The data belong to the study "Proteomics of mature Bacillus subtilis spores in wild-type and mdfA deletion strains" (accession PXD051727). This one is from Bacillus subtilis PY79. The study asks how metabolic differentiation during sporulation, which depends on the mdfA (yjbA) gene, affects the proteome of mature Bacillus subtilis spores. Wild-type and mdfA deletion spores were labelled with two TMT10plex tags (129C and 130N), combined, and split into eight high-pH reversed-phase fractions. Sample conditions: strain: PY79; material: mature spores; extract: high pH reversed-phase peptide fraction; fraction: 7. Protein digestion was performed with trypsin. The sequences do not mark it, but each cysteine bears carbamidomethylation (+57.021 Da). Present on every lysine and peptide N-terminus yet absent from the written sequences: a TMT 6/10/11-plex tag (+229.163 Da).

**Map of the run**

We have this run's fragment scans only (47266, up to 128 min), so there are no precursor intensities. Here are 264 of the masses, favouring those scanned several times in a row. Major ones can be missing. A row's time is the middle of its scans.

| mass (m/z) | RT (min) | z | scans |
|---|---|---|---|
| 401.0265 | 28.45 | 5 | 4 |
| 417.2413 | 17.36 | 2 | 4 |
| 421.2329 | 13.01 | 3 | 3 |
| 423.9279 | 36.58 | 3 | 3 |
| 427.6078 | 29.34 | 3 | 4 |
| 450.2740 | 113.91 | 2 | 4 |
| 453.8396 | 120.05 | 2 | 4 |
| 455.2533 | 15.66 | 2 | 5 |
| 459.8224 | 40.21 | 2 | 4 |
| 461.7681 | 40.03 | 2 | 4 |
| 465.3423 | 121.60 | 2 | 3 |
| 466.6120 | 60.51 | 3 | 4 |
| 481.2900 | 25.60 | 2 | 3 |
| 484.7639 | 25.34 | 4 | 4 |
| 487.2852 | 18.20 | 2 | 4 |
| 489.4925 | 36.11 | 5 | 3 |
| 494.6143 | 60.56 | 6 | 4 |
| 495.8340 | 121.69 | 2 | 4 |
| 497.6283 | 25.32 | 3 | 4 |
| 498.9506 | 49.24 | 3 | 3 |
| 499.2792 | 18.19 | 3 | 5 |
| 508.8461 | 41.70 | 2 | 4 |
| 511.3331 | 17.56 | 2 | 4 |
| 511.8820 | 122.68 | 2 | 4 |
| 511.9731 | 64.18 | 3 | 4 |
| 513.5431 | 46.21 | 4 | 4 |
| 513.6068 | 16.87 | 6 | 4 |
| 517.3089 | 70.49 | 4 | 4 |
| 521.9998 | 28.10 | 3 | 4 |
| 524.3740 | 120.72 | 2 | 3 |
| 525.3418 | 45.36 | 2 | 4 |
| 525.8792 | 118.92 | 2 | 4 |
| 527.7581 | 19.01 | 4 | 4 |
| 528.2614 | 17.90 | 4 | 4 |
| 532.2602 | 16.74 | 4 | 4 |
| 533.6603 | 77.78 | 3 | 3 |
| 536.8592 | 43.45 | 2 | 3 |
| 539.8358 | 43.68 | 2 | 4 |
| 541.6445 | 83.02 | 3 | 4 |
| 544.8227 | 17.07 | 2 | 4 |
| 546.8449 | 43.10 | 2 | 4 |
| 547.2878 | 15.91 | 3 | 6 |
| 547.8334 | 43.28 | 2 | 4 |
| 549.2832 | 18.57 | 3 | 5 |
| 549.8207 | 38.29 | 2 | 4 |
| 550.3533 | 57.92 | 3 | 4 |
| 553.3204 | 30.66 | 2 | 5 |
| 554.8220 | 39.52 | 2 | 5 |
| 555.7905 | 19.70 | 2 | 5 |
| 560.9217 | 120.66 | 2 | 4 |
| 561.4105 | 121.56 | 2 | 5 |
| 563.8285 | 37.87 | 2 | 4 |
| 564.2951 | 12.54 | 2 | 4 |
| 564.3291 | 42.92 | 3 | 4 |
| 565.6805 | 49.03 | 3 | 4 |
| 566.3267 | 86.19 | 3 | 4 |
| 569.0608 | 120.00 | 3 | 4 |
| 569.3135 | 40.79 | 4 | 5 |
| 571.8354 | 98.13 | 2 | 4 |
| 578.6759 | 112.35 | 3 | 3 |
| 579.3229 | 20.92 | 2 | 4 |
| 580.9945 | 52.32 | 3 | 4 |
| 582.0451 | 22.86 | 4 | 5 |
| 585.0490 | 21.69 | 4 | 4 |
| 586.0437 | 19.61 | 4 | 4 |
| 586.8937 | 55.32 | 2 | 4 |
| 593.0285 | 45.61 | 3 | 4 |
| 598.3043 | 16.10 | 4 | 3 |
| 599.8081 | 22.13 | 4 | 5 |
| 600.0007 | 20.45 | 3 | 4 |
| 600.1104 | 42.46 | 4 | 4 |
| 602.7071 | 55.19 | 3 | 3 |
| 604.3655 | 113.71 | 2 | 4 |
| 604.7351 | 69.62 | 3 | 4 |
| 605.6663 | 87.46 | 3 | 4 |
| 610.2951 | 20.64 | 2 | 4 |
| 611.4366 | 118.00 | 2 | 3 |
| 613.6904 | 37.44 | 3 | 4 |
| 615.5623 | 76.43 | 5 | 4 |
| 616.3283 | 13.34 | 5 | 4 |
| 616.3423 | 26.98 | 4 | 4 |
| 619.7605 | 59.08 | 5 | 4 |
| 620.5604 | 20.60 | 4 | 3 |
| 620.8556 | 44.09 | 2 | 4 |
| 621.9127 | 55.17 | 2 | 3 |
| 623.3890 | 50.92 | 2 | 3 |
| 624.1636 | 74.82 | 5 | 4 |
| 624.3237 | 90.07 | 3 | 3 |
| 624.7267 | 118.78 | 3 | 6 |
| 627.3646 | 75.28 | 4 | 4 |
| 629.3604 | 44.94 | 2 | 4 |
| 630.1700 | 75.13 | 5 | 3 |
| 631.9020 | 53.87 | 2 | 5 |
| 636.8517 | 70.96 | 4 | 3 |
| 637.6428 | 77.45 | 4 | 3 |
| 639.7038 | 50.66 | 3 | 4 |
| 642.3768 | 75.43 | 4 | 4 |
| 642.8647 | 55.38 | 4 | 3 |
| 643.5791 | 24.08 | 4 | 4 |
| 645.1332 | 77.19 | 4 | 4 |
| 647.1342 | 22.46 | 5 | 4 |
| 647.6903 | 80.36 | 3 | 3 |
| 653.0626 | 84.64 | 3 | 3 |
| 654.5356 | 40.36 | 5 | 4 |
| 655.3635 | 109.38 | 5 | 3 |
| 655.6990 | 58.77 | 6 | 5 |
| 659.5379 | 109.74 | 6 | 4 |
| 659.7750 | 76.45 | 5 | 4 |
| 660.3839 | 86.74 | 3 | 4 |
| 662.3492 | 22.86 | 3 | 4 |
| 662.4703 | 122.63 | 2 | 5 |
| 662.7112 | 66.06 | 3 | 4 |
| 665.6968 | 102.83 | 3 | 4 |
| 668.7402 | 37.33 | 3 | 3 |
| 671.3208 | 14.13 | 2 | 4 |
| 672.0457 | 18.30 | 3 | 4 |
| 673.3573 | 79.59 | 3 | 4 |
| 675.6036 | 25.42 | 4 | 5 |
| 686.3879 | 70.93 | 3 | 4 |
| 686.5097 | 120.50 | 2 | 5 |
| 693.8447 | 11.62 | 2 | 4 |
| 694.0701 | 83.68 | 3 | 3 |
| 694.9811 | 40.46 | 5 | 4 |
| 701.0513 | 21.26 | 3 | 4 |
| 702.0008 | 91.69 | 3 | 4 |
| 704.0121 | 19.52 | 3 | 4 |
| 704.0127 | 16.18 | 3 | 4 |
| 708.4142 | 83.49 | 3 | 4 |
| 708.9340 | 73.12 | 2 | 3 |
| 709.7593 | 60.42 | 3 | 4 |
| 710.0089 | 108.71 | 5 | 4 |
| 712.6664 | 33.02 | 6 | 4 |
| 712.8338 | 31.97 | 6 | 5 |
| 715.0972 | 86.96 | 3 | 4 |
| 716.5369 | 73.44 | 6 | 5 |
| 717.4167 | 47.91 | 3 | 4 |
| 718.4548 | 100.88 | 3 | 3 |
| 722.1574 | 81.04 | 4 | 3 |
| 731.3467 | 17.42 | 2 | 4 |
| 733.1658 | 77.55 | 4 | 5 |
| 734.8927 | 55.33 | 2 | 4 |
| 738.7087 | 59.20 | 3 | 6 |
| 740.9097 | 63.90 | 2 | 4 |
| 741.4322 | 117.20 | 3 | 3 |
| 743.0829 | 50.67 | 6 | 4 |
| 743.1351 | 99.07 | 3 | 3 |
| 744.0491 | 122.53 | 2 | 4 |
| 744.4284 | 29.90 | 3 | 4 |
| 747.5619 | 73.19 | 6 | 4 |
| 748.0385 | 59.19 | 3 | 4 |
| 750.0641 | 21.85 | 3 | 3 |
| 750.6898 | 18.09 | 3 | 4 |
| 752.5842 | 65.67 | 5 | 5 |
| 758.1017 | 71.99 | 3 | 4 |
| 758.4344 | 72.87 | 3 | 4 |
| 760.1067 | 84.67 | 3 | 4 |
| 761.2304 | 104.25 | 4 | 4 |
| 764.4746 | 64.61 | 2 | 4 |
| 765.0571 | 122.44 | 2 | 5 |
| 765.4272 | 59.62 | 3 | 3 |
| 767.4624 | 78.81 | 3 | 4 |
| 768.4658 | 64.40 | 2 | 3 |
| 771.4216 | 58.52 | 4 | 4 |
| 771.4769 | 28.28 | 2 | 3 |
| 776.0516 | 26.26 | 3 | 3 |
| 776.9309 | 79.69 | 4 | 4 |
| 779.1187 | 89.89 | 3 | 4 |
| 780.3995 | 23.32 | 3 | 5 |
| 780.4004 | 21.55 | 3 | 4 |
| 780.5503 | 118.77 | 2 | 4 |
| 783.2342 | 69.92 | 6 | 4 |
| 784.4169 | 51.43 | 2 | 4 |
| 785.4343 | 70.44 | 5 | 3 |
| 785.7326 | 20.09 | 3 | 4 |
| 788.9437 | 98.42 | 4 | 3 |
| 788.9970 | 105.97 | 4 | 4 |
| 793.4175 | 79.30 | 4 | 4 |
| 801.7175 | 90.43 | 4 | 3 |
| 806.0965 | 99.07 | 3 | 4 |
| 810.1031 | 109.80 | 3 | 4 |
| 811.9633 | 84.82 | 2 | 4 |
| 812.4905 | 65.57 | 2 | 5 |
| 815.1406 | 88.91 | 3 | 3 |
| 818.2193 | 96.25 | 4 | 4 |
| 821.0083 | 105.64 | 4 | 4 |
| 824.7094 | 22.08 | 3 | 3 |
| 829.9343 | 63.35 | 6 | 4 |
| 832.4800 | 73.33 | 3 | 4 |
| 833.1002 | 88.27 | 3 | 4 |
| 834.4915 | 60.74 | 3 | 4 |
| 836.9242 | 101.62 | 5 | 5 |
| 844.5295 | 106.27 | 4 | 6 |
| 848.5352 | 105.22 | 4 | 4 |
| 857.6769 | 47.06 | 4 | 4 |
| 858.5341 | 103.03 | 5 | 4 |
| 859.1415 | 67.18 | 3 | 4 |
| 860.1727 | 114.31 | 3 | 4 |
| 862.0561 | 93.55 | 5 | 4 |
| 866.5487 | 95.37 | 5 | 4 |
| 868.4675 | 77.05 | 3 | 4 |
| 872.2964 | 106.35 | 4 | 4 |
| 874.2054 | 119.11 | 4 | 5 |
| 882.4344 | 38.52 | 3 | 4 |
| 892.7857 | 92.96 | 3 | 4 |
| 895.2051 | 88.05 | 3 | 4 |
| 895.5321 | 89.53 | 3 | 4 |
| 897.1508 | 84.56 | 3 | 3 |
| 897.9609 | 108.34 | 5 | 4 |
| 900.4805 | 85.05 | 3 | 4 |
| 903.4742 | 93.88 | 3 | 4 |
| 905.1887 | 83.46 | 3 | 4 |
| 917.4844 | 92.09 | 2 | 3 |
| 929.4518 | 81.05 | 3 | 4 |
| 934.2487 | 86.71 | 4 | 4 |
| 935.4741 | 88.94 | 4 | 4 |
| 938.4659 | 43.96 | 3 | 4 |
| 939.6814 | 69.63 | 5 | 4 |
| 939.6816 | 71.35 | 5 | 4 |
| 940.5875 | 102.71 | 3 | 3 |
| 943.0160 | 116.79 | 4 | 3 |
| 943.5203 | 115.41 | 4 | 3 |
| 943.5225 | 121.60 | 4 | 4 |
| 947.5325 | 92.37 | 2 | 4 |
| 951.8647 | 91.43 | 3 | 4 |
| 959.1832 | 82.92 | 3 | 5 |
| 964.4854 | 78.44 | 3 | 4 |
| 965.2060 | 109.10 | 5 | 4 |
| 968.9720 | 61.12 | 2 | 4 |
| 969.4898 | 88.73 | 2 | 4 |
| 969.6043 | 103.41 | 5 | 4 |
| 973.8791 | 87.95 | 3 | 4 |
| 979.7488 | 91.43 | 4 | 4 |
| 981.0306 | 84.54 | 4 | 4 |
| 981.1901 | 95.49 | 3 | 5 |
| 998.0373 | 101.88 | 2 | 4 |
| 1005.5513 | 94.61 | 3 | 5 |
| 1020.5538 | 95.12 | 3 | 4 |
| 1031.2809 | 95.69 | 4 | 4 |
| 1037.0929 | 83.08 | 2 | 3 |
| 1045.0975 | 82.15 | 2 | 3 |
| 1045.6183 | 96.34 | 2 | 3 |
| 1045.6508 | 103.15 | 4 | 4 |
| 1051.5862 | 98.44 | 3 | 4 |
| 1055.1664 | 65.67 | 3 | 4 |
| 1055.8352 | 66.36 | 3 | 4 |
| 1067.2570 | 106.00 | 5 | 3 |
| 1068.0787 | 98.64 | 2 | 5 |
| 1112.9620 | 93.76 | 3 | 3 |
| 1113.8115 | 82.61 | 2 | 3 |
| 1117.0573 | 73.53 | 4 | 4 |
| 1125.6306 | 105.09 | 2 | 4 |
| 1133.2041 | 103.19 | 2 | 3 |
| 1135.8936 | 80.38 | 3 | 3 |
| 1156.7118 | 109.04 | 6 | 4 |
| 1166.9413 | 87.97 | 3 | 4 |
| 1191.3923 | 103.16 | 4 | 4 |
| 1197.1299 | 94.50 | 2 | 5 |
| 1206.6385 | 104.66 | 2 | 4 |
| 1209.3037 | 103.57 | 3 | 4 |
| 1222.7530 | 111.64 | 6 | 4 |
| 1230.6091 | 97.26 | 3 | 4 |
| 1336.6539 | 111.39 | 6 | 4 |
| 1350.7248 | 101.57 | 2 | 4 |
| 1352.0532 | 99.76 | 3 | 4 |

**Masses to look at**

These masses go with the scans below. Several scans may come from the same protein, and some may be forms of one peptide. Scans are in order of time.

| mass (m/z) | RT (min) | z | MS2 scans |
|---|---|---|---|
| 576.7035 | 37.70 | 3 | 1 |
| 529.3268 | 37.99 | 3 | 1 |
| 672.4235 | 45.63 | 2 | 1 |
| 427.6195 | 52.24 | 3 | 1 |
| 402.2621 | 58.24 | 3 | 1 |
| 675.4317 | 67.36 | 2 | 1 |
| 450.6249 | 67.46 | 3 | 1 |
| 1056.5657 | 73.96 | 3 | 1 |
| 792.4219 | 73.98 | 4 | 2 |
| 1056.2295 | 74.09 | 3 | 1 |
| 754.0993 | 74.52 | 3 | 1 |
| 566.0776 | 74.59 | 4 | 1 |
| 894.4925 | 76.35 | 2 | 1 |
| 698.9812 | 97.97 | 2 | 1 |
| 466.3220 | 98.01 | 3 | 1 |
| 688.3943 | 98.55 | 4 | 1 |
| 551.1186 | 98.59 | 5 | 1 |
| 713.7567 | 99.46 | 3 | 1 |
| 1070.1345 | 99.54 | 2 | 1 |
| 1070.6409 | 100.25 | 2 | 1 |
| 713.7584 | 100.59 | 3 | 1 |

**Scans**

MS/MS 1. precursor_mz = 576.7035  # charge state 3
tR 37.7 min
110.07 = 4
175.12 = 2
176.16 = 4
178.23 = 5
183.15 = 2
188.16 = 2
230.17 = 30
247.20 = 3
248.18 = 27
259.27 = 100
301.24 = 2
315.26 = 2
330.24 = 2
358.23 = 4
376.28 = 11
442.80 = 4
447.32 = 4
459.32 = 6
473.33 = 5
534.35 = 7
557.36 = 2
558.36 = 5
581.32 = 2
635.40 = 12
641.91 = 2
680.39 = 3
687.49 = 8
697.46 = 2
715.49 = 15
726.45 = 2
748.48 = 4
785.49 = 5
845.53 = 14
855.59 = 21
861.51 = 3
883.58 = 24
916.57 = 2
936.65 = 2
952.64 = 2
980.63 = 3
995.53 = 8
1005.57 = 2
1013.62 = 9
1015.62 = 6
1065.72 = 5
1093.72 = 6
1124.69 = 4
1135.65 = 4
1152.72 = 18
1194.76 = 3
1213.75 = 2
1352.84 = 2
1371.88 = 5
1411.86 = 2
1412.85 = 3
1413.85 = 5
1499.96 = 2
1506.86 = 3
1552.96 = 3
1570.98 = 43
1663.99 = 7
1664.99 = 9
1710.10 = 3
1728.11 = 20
Suggested sequence: QKPAPLTSAK, 99%
Peaks accounted for:
- 376.28: y1
- 447.32: y2
- 534.35: y3
- 635.40: y4
- 748.48: y5
- 845.53: y6
- 916.57: y7
- 1013.62: y8
- 358.23: b1
- 715.49: b2
- 883.58: b4
- 980.63: b5
- 1093.72: b6
- 1194.76: b7
- 1352.84: b9
- 330.24: a1
- 687.49: a2
- 855.59: a4
- 952.64: a5
- 1065.72: a6
- 1728.11: parent
- 230.17: whole tag

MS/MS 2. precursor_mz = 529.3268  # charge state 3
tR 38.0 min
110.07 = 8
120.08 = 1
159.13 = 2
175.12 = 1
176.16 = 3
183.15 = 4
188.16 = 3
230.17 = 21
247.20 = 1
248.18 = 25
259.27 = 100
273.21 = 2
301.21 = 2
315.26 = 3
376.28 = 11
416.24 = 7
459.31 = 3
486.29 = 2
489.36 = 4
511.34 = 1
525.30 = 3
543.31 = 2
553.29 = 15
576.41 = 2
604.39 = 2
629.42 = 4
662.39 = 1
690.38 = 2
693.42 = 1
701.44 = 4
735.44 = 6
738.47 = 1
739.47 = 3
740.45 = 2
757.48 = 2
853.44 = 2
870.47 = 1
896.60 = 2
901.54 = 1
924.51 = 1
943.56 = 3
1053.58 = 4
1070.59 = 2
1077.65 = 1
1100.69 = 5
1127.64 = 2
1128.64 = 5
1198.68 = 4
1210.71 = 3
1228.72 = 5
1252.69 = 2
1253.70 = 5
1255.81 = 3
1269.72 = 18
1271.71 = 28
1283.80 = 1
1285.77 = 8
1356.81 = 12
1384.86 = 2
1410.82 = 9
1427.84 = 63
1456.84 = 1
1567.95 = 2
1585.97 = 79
Suggested sequence: AGQGFYKK, 90%
Peaks accounted for:
- 376.28: y1
- 896.60: y3
- 1100.69: y5
- 1285.77: y7
- 301.21: b1
- 486.29: b3
- 543.31: b4
- 690.38: b5
- 853.44: b6
- 1210.71: b7
- 525.30: b4-H2O
- 273.21: a1
- 662.39: a5
- 1585.97: parent
- 120.08: imm(F)
- 230.17: whole tag

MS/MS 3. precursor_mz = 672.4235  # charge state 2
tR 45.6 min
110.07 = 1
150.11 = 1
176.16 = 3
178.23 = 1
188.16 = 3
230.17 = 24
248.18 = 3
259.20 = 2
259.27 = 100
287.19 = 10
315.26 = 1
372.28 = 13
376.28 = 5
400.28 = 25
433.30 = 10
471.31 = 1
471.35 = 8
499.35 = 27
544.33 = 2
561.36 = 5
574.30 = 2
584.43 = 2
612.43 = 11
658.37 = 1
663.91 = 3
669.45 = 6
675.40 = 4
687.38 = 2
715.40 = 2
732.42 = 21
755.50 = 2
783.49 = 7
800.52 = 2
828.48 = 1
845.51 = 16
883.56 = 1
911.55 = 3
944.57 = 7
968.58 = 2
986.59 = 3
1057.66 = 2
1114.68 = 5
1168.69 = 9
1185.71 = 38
Suggested sequence: GLVIGNQGK, 99%
Peaks accounted for:
- 376.28: y1
- 433.30: y2
- 561.36: y3
- 675.40: y4
- 732.42: y5
- 845.51: y6
- 944.57: y7
- 1057.66: y8
- 287.19: b1
- 400.28: b2
- 499.35: b3
- 612.43: b4
- 669.45: b5
- 783.49: b6
- 911.55: b7
- 968.58: b8
- 544.33: y3-NH3
- 658.37: y4-NH3
- 715.40: y5-NH3
- 828.48: y6-NH3
- 259.20: a1
- 372.28: a2
- 471.35: a3
- 584.43: a4
- 755.50: a6
- 883.56: a7
- 663.91: parent-NH3++
- 230.17: whole tag

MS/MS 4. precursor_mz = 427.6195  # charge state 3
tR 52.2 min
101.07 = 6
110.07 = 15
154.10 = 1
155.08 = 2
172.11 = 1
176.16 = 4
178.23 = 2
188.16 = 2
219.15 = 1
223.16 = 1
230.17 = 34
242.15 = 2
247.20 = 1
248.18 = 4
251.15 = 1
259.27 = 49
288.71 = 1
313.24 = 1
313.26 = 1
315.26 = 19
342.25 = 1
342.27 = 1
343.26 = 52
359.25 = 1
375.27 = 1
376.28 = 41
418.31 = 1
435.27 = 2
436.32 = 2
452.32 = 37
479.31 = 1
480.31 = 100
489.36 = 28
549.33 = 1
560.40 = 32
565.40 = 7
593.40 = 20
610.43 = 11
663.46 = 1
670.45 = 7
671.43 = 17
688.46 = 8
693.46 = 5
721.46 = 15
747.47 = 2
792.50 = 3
Suggested sequence: IHLQALK, 99%
Peaks accounted for:
- 376.28: y1
- 489.36: y2
- 560.40: y3
- 688.46: y4
- 343.26: b1
- 480.31: b2
- 593.40: b3
- 721.46: b4
- 792.50: b5
- 359.25: y1-NH3
- 670.45: y4-H2O
- 671.43: y4-NH3
- 315.26: a1
- 452.32: a2
- 565.40: a3
- 693.46: a4
- 223.16: int(HL-CO)
- 242.15: int(LQ)
- 251.15: int(HL)
- 101.07: imm(Q)
- 110.07: imm(H)
- 230.17: whole tag

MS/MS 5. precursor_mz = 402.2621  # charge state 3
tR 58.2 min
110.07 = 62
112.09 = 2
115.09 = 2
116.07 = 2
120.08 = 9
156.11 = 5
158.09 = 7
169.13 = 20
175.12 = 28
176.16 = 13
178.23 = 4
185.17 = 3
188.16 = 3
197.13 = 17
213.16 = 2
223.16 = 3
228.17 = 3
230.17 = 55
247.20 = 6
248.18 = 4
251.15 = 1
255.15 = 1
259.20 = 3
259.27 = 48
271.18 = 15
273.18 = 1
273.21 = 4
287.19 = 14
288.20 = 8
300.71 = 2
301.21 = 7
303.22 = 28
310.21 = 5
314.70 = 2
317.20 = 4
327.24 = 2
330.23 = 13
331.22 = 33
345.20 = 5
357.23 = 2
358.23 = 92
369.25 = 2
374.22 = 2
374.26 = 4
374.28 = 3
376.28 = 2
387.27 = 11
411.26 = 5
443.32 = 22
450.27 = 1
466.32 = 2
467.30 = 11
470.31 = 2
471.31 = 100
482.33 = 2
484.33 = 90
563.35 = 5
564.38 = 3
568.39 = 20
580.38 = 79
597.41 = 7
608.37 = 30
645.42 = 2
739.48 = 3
Suggested sequence: QLHIPVLR, 99%
Peaks accounted for:
- 175.12: y1
- 288.20: y2
- 387.27: y3
- 484.33: y4
- 597.41: y5
- 358.23: b1
- 471.31: b2
- 608.37: b3
- 158.09: y1-NH3
- 271.18: y2-NH3
- 466.32: y4-H2O
- 467.30: y4-NH3
- 330.23: a1
- 443.32: a2
- 580.38: a3
- 169.13: int(PV-CO)
- 185.17: int(VL-CO)
- 197.13: int(PV)
- 213.16: int(VL)
- 223.16: int(LH-CO)
- 251.15: int(LH)
- 310.21: int(IPV)
- 110.07: imm(H)
- 112.09: imm(R-NH3)
- 230.17: whole tag

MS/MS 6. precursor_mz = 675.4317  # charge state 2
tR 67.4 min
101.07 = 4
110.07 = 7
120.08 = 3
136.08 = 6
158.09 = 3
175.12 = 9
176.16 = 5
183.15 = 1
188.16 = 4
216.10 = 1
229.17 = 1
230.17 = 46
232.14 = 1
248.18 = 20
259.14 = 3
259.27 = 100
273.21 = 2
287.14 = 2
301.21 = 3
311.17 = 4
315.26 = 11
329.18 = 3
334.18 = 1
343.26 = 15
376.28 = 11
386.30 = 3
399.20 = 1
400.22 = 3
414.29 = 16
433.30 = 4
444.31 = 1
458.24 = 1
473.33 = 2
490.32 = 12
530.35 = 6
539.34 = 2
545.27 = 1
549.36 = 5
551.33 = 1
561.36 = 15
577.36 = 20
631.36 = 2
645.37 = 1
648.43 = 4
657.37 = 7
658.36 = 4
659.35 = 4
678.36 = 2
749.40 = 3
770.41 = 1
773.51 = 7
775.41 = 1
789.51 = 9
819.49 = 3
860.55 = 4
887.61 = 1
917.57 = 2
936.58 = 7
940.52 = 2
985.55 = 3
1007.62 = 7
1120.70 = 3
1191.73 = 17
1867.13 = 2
Suggested sequence: LAYVIAGGK, 99%
Peaks accounted for:
- 376.28: y1
- 433.30: y2
- 490.32: y3
- 561.36: y4
- 773.51: y6
- 936.58: y7
- 1007.62: y8
- 343.26: b1
- 414.29: b2
- 577.36: b3
- 789.51: b5
- 860.55: b6
- 917.57: b7
- 315.26: a1
- 386.30: a2
- 549.36: a3
- 334.18: int(AYV)
- 136.08: imm(Y)
- 230.17: whole tag

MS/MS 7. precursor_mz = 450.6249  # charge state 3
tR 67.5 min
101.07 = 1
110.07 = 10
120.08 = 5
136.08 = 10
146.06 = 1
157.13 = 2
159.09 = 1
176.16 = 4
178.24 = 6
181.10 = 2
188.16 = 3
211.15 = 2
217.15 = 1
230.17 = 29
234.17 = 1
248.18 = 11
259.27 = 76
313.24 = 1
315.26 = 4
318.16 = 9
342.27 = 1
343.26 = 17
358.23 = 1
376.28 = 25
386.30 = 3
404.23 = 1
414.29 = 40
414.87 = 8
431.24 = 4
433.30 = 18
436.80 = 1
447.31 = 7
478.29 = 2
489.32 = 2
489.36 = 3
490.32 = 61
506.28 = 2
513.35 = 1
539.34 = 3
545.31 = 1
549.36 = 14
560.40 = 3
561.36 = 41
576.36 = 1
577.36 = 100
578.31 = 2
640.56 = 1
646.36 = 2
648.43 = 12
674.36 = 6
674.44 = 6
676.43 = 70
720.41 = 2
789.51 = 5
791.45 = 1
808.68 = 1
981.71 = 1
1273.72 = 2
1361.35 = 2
The same neutral mass as scan 6, at another charge and at about the same time. The peaks in common include that scan's b1, b2, b3, b5, y1, y2, y3 and y4.
Suggested sequence: LAYVIAGGK, 99%
Peaks accounted for:
- 376.28: y1
- 433.30: y2
- 217.15: y2++
- 490.32: y3
- 561.36: y4
- 674.44: y5
- 343.26: b1
- 414.29: b2
- 577.36: b3
- 676.43: b4
- 789.51: b5
- 315.26: a1
- 386.30: a2
- 549.36: a3
- 648.43: a4
- 136.08: imm(Y)
- 230.17: whole tag

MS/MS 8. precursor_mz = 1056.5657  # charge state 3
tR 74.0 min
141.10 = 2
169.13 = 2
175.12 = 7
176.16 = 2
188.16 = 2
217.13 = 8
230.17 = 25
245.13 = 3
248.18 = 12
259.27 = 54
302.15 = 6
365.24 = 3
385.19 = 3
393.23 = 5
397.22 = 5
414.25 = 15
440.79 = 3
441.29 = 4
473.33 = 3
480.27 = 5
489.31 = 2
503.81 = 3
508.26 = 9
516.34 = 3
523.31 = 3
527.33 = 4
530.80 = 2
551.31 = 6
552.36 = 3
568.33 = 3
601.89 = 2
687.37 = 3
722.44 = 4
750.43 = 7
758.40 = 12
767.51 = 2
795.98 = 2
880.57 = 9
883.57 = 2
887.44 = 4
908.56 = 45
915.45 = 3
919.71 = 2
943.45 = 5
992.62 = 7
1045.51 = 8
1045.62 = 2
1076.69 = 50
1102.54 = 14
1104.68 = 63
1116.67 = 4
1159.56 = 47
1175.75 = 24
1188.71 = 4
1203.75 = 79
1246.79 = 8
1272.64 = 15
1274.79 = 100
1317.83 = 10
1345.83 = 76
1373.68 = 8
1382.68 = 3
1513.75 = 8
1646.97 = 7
Suggested sequence: YSAKPVVAAPFGM[+15.9949]TLGGGTEACLPAAR at M+1, 99%
Peaks accounted for:
- 175.12: y1
- 414.25: y4
- 527.33: y5
- 687.37: y6
- 758.40: y7
- 887.44: y8
- 1045.51: y10
- 1102.54: y11
- 1159.56: y12
- 1272.64: y13
- 1373.68: y14
- 393.23: b1
- 480.27: b2
- 551.31: b3
- 908.56: b4
- 1104.68: b6
- 1203.75: b7
- 1274.79: b8
- 1345.83: b9
- 1646.97: b12
- 397.22: y4-NH3
- 1513.75: y16-CH4SO
- 365.24: a1
- 523.31: a3
- 880.57: a4
- 1076.69: a6
- 1175.75: a7
- 1246.79: a8
- 1317.83: a9
- 217.13: int(PF-CO)
- 245.13: int(PF)
- 302.15: int(PFG)
- 516.34: int(SAK)
- 230.17: whole tag

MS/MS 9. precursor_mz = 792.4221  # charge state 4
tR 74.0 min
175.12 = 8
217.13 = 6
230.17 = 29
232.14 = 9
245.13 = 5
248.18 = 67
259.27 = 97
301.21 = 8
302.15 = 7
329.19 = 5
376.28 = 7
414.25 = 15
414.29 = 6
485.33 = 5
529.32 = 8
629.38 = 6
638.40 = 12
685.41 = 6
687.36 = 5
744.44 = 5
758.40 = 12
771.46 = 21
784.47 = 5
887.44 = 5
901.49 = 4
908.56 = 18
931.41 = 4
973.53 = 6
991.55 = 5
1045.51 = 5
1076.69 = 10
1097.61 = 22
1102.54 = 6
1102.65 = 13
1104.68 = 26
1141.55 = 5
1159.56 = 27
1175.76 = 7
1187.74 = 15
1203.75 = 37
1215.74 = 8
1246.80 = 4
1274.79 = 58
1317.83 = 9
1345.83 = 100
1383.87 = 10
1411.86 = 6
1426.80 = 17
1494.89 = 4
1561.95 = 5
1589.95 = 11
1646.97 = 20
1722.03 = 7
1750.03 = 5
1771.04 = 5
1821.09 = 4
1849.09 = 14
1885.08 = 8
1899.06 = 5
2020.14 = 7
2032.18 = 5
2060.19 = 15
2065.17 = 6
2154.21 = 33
Suggested sequence: YSAKPVVAAPFGM[+15.9949]TLGGGTEACLPAAR, 99%
Peaks accounted for:
- 175.12: y1
- 414.25: y4
- 687.36: y6
- 758.40: y7
- 887.44: y8
- 1045.51: y10
- 1102.54: y11
- 1159.56: y12
- 908.56: b4
- 1104.68: b6
- 1203.75: b7
- 1274.79: b8
- 1345.83: b9
- 1589.95: b11
- 1646.97: b12
- 2065.17: b16
- 1141.55: y12-H2O
- 629.38: b8-NH3++
- 1076.69: a6
- 1175.76: a7
- 1246.80: a8
- 1317.83: a9
- 1561.95: a11
- 302.15: int(PFG)
- 230.17: whole tag

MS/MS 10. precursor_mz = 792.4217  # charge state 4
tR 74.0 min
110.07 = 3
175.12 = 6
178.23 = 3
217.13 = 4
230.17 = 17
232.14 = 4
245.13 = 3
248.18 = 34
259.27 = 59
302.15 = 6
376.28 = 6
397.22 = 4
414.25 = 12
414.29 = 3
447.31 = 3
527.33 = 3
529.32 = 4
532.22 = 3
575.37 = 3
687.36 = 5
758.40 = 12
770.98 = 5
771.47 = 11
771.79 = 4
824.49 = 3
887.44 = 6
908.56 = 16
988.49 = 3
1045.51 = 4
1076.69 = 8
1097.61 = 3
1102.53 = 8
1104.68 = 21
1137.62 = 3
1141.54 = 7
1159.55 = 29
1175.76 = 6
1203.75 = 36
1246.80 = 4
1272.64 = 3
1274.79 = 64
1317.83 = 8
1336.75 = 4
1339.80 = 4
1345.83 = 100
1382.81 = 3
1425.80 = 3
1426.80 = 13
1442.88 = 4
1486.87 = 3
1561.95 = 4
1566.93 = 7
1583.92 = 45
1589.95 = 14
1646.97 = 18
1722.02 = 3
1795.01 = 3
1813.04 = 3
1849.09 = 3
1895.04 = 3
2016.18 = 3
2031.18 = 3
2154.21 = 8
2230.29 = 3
Same precursor as scan 9 and at about the same time. Shared peaks include that scan's y1, y4, y6, y7, y8, y10, y11 and y12.
Suggested sequence: YSAKPVVAAPFGM[+15.9949]TLGGGTEACLPAAR, 99%
Peaks accounted for:
- 175.12: y1
- 414.25: y4
- 527.33: y5
- 687.36: y6
- 758.40: y7
- 887.44: y8
- 988.49: y9
- 1045.51: y10
- 1102.53: y11
- 1159.55: y12
- 1272.64: y13
- 908.56: b4
- 1104.68: b6
- 1203.75: b7
- 1274.79: b8
- 1345.83: b9
- 1442.88: b10
- 1589.95: b11
- 1646.97: b12
- 1895.04: b14
- 397.22: y4-NH3
- 1141.54: y12-H2O
- 1076.69: a6
- 1175.76: a7
- 1246.80: a8
- 1317.83: a9
- 1561.95: a11
- 217.13: int(PF-CO)
- 245.13: int(PF)
- 302.15: int(PFG)
- 230.17: whole tag

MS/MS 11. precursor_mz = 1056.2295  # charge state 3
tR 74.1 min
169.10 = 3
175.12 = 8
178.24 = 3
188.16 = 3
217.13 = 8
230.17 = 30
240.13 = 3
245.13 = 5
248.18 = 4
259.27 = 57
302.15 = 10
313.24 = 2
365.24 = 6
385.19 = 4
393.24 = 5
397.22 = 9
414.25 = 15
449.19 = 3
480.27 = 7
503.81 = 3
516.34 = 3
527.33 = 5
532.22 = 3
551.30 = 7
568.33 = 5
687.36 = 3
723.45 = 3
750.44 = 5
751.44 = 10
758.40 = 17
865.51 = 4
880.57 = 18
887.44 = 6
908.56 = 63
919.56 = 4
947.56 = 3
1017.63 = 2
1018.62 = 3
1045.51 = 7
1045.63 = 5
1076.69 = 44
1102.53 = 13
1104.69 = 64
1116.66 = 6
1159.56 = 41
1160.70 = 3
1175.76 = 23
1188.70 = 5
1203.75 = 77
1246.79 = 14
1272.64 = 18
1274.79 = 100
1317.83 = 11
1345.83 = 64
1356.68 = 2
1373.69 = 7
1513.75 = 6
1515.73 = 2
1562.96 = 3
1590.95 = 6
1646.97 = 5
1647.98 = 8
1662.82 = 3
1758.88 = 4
Same neutral mass as scan 9, in a different charge state and at about the same time. Recurring here: that scan's y1, y4, y6, y7, y8, y10, y11 and y12.
Suggested sequence: YSAKPVVAAPFGM[+15.9949]TLGGGTEACLPAAR, 99%
Peaks accounted for:
- 175.12: y1
- 414.25: y4
- 527.33: y5
- 687.36: y6
- 758.40: y7
- 887.44: y8
- 1045.51: y10
- 1102.53: y11
- 1159.56: y12
- 1272.64: y13
- 1373.69: y14
- 393.24: b1
- 480.27: b2
- 551.30: b3
- 908.56: b4
- 1104.69: b6
- 1203.75: b7
- 1274.79: b8
- 1345.83: b9
- 1646.97: b12
- 397.22: y4-NH3
- 1513.75: y16-CH4SO
- 365.24: a1
- 880.57: a4
- 1076.69: a6
- 1175.76: a7
- 1246.79: a8
- 1317.83: a9
- 169.10: int(AP)
- 217.13: int(PF-CO)
- 240.13: int(AAP)
- 245.13: int(PF)
- 302.15: int(PFG)
- 449.19: int(PFGM[+15.9949])
- 516.34: int(SAK)
- 230.17: whole tag
- 1647.98: b12 iso1

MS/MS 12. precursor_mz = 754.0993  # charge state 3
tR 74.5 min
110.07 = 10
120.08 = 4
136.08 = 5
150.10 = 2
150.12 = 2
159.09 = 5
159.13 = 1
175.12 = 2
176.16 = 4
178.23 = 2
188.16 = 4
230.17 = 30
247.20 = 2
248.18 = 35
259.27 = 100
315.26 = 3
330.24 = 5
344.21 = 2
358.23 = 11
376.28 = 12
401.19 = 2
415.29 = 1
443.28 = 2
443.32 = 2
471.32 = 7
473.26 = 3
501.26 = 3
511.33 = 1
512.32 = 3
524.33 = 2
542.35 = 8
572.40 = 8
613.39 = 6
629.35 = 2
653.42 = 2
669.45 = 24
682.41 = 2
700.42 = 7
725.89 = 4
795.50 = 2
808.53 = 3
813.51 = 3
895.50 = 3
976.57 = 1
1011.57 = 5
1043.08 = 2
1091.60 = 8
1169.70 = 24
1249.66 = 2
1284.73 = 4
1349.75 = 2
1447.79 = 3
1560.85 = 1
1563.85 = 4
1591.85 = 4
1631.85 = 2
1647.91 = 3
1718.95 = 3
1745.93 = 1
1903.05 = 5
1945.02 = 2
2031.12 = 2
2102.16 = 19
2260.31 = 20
Suggested sequence: QLAASLYDTGWRPPVK, 99%
Peaks accounted for:
- 376.28: y1
- 572.40: y3
- 669.45: y4
- 1169.70: y8
- 1284.73: y9
- 1447.79: y10
- 1647.91: y12
- 1718.95: y13
- 895.50: y14++
- 358.23: b1
- 471.32: b2
- 542.35: b3
- 613.39: b4
- 700.42: b5
- 813.51: b6
- 976.57: b7
- 1091.60: b8
- 1249.66: b10
- 1591.85: b12
- 808.53: y5-NH3
- 682.41: b5-H2O
- 795.50: b6-H2O
- 330.24: a1
- 443.32: a2
- 1563.85: a12
- 2260.31: parent
- 501.26: int(TGWR)
- 136.08: imm(Y)
- 159.09: imm(W)
- 230.17: whole tag

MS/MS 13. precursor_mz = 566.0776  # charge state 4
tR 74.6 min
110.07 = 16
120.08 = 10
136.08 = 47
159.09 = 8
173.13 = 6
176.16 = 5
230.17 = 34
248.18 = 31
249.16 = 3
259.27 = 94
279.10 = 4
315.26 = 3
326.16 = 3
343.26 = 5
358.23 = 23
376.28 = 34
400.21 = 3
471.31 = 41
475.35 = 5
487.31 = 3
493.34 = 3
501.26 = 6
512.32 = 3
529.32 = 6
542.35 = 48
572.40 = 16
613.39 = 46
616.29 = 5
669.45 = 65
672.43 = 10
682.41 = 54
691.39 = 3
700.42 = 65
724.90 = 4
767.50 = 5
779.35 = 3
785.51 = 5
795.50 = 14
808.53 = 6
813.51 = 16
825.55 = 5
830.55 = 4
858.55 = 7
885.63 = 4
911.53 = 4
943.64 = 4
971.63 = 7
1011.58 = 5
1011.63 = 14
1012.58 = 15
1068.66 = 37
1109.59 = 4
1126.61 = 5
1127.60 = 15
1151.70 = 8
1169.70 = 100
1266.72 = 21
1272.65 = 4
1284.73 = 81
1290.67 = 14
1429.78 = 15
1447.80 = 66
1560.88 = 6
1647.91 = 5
Suggested sequence: QLAASLYDTGWRPPVK at M+1, 99%
Peaks accounted for:
- 376.28: y1
- 475.35: y2
- 572.40: y3
- 669.45: y4
- 825.55: y5
- 1011.63: y6
- 1068.66: y7
- 1169.70: y8
- 1284.73: y9
- 1447.80: y10
- 1560.88: y11
- 1647.91: y12
- 358.23: b1
- 471.31: b2
- 542.35: b3
- 613.39: b4
- 700.42: b5
- 813.51: b6
- 808.53: y5-NH3
- 1151.70: y8-H2O
- 1266.72: y9-H2O
- 1429.78: y10-H2O
- 682.41: b5-H2O
- 795.50: b6-H2O
- 672.43: a5
- 785.51: a6
- 279.10: int(YD)
- 400.21: int(GWR)
- 501.26: int(TGWR)
- 136.08: imm(Y)
- 159.09: imm(W)
- 230.17: whole tag

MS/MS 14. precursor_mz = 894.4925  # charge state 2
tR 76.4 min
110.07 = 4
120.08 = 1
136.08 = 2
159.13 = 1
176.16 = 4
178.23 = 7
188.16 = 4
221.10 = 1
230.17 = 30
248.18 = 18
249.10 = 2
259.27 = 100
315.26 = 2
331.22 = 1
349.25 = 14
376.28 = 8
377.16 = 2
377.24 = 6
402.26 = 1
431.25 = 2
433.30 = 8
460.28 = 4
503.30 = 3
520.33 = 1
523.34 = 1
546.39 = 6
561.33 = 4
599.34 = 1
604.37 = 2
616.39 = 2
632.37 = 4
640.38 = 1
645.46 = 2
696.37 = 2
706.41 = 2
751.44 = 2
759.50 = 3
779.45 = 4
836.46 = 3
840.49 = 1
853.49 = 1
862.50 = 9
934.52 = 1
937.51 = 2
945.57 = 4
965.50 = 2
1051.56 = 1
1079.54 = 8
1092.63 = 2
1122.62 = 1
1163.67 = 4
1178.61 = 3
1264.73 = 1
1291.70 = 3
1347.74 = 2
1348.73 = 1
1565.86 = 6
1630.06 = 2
Suggested sequence: FM[+15.9949]TAFGENVLGK, 99%
Peaks accounted for:
- 376.28: y1
- 433.30: y2
- 546.39: y3
- 645.46: y4
- 759.50: y5
- 945.57: y7
- 1092.63: y8
- 1163.67: y9
- 1264.73: y10
- 377.24: b1
- 696.37: b4
- 460.28: b2-CH4SO
- 561.33: b3-CH4SO
- 632.37: b4-CH4SO
- 836.46: b6-CH4SO
- 965.50: b7-CH4SO
- 1079.54: b8-CH4SO
- 1178.61: b9-CH4SO
- 1291.70: b10-CH4SO
- 1348.73: b11-CH4SO
- 349.25: a1
- 862.50: parent-CH4SO++
- 120.08: imm(F)
- 230.17: whole tag

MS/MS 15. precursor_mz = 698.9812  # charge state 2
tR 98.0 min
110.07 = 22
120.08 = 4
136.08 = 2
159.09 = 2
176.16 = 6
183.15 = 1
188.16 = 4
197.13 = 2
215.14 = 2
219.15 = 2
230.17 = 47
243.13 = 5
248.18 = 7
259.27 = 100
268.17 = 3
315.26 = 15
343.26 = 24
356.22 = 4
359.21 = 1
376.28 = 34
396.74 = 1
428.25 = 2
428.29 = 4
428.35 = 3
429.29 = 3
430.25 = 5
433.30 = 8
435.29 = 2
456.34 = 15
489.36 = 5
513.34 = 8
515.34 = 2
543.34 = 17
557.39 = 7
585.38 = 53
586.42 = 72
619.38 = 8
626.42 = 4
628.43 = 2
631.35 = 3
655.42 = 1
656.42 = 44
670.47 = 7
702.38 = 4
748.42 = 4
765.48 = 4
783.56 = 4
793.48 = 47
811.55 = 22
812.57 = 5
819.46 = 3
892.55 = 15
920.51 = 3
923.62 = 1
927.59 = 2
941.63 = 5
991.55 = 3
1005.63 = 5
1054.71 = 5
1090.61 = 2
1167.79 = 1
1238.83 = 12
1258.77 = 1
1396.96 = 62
Suggested sequence: LLEIIPIK, 99%
Peaks accounted for:
- 376.28: y1
- 489.36: y2
- 586.42: y3
- 941.63: y6
- 1054.71: y7
- 343.26: b1
- 456.34: b2
- 585.38: b3
- 811.55: b5
- 923.62: y6-H2O
- 315.26: a1
- 428.35: a2
- 557.39: a3
- 783.56: a5
- 1396.96: parent
- 356.22: int(LEI)
- 230.17: whole tag
Another precursor seems to contribute: EAIIHVIVATAEWGK/3 at m/z 699.08, with b2 430.25, y2 433.30, b3 543.34, y3 619.38, b4 656.42, y4 748.42, b5 793.48, y5 819.46, b6 892.55, y6 920.51, y7 991.55, b7 1005.63, y8 1090.61

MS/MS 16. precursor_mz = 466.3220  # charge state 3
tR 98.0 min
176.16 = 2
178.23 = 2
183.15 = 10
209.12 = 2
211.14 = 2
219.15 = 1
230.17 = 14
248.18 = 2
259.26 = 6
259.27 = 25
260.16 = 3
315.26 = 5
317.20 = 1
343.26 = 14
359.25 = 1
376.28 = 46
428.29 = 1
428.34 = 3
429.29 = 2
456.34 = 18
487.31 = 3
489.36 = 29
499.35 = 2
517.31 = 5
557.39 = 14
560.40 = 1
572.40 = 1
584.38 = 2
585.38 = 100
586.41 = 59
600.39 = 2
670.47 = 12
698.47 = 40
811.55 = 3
The same neutral mass as scan 15, in a different charge state and at about the same time. The peaks in common include scan 15's b1, b2, b3, b5, y1, y2 and y3.
Suggested sequence: LLEIIPIK, 99%
Peaks accounted for:
- 376.28: y1
- 489.36: y2
- 586.41: y3
- 343.26: b1
- 456.34: b2
- 585.38: b3
- 698.47: b4
- 811.55: b5
- 359.25: y1-NH3
- 315.26: a1
- 428.34: a2
- 557.39: a3
- 670.47: a4
- 183.15: int(IP-CO)
- 211.14: int(IP)
- 230.17: whole tag

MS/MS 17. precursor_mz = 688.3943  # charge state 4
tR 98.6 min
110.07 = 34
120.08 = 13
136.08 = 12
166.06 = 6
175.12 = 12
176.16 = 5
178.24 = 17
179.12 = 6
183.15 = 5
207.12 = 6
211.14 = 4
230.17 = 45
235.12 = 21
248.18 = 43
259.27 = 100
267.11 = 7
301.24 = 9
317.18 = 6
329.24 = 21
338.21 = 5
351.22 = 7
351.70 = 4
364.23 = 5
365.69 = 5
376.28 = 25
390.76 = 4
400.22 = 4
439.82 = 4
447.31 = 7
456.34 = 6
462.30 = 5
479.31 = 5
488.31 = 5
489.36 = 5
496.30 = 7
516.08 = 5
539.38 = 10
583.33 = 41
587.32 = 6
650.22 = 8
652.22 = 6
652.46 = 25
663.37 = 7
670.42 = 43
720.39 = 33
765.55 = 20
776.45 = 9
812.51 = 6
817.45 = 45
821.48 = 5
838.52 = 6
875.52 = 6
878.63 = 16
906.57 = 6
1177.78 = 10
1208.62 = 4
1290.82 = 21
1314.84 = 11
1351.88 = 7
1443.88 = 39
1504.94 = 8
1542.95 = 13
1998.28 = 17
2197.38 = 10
Suggested sequence: VPILLLLGEHEVIYDPHSALHR, 99%
Peaks accounted for:
- 175.12: y1
- 496.30: y4
- 583.33: y5
- 720.39: y6
- 817.45: y7
- 1208.62: y10
- 329.24: b1
- 539.38: b3
- 652.46: b4
- 765.55: b5
- 878.63: b6
- 1177.78: b9
- 1314.84: b10
- 1443.88: b11
- 1542.95: b12
- 351.70: y6-H2O++
- 400.22: y7-H2O++
- 301.24: a1
- 183.15: int(PI-CO)
- 207.12: int(PH-CO)
- 211.14: int(PI)
- 235.12: int(PH)
- 267.11: int(EH)
- 110.07: imm(H)
- 136.08: imm(Y)
- 230.17: whole tag

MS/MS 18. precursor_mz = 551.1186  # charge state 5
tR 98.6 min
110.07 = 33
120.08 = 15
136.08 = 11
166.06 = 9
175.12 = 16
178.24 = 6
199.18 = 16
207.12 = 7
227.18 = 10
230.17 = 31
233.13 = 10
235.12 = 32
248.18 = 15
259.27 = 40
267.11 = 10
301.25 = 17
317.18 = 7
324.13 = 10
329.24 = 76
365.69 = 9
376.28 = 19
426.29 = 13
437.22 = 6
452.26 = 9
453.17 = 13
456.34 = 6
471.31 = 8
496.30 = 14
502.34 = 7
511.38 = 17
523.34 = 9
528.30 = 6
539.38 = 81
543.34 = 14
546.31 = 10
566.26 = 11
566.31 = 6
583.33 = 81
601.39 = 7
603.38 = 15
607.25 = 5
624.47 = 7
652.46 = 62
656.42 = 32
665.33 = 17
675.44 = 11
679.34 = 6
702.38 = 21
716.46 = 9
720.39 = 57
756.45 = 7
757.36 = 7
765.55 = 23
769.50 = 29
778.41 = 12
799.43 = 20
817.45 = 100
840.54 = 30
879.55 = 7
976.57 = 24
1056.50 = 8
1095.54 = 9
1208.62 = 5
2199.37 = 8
Suggested sequence: VPILLLLGEHEVIYDPHSALHR at M+1, 99%
Peaks accounted for:
- 175.12: y1
- 496.30: y4
- 583.33: y5
- 720.39: y6
- 817.45: y7
- 1095.54: y9
- 1208.62: y10
- 329.24: b1
- 426.29: b2
- 539.38: b3
- 652.46: b4
- 765.55: b5
- 566.31: y5-NH3
- 702.38: y6-H2O
- 799.43: y7-H2O
- 301.25: a1
- 511.38: a3
- 624.47: a4
- 199.18: int(IL-CO)
- 207.12: int(PH-CO)
- 227.18: int(IL)
- 235.12: int(PH)
- 267.11: int(EH)
- 324.13: int(GEH)
- 437.22: int(LGEH)
- 453.17: int(GEHE)
- 110.07: imm(H)
- 136.08: imm(Y)
- 230.17: whole tag

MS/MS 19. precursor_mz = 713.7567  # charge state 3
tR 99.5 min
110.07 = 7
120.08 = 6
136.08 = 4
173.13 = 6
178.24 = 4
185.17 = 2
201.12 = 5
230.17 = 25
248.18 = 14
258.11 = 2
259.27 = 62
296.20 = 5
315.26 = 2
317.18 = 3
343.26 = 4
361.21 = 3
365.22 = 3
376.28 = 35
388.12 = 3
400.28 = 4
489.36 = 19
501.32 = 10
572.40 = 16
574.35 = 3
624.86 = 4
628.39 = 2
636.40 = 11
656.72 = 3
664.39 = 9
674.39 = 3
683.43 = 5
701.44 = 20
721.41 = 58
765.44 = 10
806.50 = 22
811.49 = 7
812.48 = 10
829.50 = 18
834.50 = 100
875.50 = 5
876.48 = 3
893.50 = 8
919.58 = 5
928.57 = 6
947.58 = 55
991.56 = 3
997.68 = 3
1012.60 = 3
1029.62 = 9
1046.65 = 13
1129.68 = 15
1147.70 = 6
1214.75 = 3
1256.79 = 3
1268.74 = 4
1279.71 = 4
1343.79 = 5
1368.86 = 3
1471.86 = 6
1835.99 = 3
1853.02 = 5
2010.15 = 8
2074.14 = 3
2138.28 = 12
Suggested sequence: IGTYGLLVTVQEM[+15.9949]LK, 99%
Peaks accounted for:
- 376.28: y1
- 489.36: y2
- 636.40: y3
- 765.44: y4
- 893.50: y5
- 343.26: b1
- 400.28: b2
- 501.32: b3
- 664.39: b4
- 721.41: b5
- 834.50: b6
- 947.58: b7
- 1046.65: b8
- 1147.70: b9
- 572.40: y3-CH4SO
- 701.44: y4-CH4SO
- 829.50: y5-CH4SO
- 875.50: y5-H2O
- 876.48: y5-NH3
- 928.57: y6-CH4SO
- 1029.62: y7-CH4SO
- 1129.68: b9-H2O
- 315.26: a1
- 806.50: a6
- 919.58: a7
- 173.13: int(VT-CO)
- 201.12: int(VT)
- 258.11: int(QE)
- 136.08: imm(Y)
- 230.17: whole tag

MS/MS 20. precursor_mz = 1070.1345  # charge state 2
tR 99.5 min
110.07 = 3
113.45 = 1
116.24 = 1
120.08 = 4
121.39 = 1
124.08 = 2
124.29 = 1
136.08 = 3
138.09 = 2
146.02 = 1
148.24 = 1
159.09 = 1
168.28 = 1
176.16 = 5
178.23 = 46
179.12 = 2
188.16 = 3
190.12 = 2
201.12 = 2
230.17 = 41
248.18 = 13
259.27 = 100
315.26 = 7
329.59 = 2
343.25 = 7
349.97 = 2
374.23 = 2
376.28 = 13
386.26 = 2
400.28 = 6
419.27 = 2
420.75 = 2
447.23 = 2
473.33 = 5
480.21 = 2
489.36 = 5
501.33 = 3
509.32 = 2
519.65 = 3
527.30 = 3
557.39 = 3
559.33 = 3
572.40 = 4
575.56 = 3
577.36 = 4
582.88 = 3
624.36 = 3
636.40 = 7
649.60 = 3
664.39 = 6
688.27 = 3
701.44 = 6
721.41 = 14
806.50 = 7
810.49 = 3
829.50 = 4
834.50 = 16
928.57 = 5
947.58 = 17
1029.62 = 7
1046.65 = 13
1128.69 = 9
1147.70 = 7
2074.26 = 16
Same neutral mass as scan 19, at another charge and at about the same time. The peaks in common include scan 19's b5, b6, b7, b8, b9, y1, y2 and y3.
Suggested sequence: IGTYGLLVTVQEM[+15.9949]LK, 90%
Peaks accounted for:
- 376.28: y1
- 489.36: y2
- 636.40: y3
- 343.25: b1
- 400.28: b2
- 501.33: b3
- 664.39: b4
- 721.41: b5
- 834.50: b6
- 947.58: b7
- 1046.65: b8
- 1147.70: b9
- 572.40: y3-CH4SO
- 701.44: y4-CH4SO
- 829.50: y5-CH4SO
- 928.57: y6-CH4SO
- 1029.62: y7-CH4SO
- 1128.69: y8-CH4SO
- 315.26: a1
- 473.33: a3
- 806.50: a6
- 136.08: imm(Y)
- 230.17: whole tag

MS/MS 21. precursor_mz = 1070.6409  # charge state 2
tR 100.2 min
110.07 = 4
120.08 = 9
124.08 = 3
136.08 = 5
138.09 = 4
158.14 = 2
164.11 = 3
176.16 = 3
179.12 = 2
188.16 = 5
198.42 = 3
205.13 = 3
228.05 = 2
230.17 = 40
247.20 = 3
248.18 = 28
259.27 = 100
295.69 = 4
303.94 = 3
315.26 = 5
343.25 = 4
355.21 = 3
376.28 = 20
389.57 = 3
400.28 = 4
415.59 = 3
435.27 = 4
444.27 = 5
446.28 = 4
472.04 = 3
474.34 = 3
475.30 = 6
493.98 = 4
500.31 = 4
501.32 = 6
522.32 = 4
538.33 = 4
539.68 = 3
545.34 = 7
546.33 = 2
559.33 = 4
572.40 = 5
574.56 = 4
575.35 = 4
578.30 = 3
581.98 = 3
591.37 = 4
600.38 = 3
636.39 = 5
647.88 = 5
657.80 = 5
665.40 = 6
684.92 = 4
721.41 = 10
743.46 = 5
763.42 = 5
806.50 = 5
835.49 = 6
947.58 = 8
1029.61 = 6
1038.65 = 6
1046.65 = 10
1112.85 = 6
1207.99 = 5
Suggested sequence: IGTYGLLVTVQEM[+15.9949]LK at M+1, 90%
Peaks accounted for:
- 376.28: y1
- 636.39: y3
- 343.25: b1
- 400.28: b2
- 501.32: b3
- 721.41: b5
- 947.58: b7
- 1046.65: b8
- 572.40: y3-CH4SO
- 1029.61: y7-CH4SO
- 315.26: a1
- 136.08: imm(Y)
- 230.17: whole tag

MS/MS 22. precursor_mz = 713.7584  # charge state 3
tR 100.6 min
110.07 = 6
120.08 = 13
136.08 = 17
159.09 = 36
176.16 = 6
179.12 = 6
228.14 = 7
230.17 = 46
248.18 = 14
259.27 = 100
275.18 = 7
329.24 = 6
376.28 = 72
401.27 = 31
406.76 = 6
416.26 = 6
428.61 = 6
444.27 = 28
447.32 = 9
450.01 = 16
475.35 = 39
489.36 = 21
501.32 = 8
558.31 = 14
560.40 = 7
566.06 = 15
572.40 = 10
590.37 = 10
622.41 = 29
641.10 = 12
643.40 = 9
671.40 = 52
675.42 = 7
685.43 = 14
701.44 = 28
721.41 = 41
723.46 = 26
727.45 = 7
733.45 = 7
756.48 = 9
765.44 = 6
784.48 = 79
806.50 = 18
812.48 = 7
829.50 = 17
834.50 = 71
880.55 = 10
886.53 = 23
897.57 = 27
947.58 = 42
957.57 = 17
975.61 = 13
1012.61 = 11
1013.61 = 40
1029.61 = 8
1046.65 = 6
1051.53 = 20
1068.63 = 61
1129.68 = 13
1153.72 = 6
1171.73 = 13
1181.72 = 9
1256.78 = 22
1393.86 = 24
Same neutral mass as scan 20, at another charge. The peaks in common include that scan's b3, b5, b6, b7, b8, y1 and y2.
Suggested sequence: IGTYGLLVTVQEM[+15.9949]LK, 90%
Peaks accounted for:
- 376.28: y1
- 489.36: y2
- 765.44: y4
- 501.32: b3
- 721.41: b5
- 834.50: b6
- 947.58: b7
- 1046.65: b8
- 572.40: y3-CH4SO
- 701.44: y4-CH4SO
- 829.50: y5-CH4SO
- 1029.61: y7-CH4SO
- 1129.68: b9-H2O
- 806.50: a6
- 136.08: imm(Y)
- 230.17: whole tag
Another precursor seems to contribute: VDNLIIGGGLAYTFVK/3 at m/z 713.42, with b2 444.27, y2 475.35, b3 558.31, y3 622.41, b4 671.40, y4 723.46, b5 784.48, y5 886.53, b6 897.57, y6 957.57, b9 1068.63, b10 1181.72

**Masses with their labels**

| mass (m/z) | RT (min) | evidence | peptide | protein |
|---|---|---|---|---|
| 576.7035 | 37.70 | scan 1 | QKPAPLTSAK | fadN |
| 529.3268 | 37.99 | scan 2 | AGQGFYKK | fadN |
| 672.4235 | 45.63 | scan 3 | GLVIGNQGK | fadN |
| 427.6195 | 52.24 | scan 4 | IHLQALK | fadN |
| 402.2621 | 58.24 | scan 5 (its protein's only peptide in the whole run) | QLHIPVLR | abf2 (rests on one peptide) |
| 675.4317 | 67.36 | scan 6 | LAYVIAGGK | fadN |
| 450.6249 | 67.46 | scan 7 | LAYVIAGGK | fadN |
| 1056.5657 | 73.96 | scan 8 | YSAKPVVAAPFGM[+15.9949]TLGGGTEACLPAAR at M+1 | fadN |
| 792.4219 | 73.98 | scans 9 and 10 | YSAKPVVAAPFGM[+15.9949]TLGGGTEACLPAAR | fadN |
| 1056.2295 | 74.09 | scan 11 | YSAKPVVAAPFGM[+15.9949]TLGGGTEACLPAAR | fadN |
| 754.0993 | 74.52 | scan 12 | QLAASLYDTGWRPPVK | fadN |
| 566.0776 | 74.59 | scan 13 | QLAASLYDTGWRPPVK at M+1 | fadN |
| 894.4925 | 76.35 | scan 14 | FM[+15.9949]TAFGENVLGK | fadN |
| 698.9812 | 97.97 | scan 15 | LLEIIPIK | fadN |
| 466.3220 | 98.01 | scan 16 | LLEIIPIK | fadN |
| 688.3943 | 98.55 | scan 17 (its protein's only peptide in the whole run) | VPILLLLGEHEVIYDPHSALHR | nap (rests on one peptide) |
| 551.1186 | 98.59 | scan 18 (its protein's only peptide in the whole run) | VPILLLLGEHEVIYDPHSALHR at M+1 | nap (rests on one peptide) |
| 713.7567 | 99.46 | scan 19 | IGTYGLLVTVQEM[+15.9949]LK | fadN |
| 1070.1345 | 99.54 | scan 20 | IGTYGLLVTVQEM[+15.9949]LK | fadN |
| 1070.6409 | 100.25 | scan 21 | IGTYGLLVTVQEM[+15.9949]LK at M+1 | fadN |
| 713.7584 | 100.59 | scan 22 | IGTYGLLVTVQEM[+15.9949]LK | fadN |

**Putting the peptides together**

- Scans 1, 2, 3, 4, 6, 7, 8, 9, 10, 11, 12, 13, 14, 15, 16, 19, 20, 21 and 22: 10 peptides of Probable 3-hydroxyacyl-CoA dehydrogenase (fadN, O32178). These scans cover residues 72-81, 170-177, 186-197, 213-227, 300-307, 463-469, 523-531, 570-596, 683-698 and 736-744 of its 789 residues.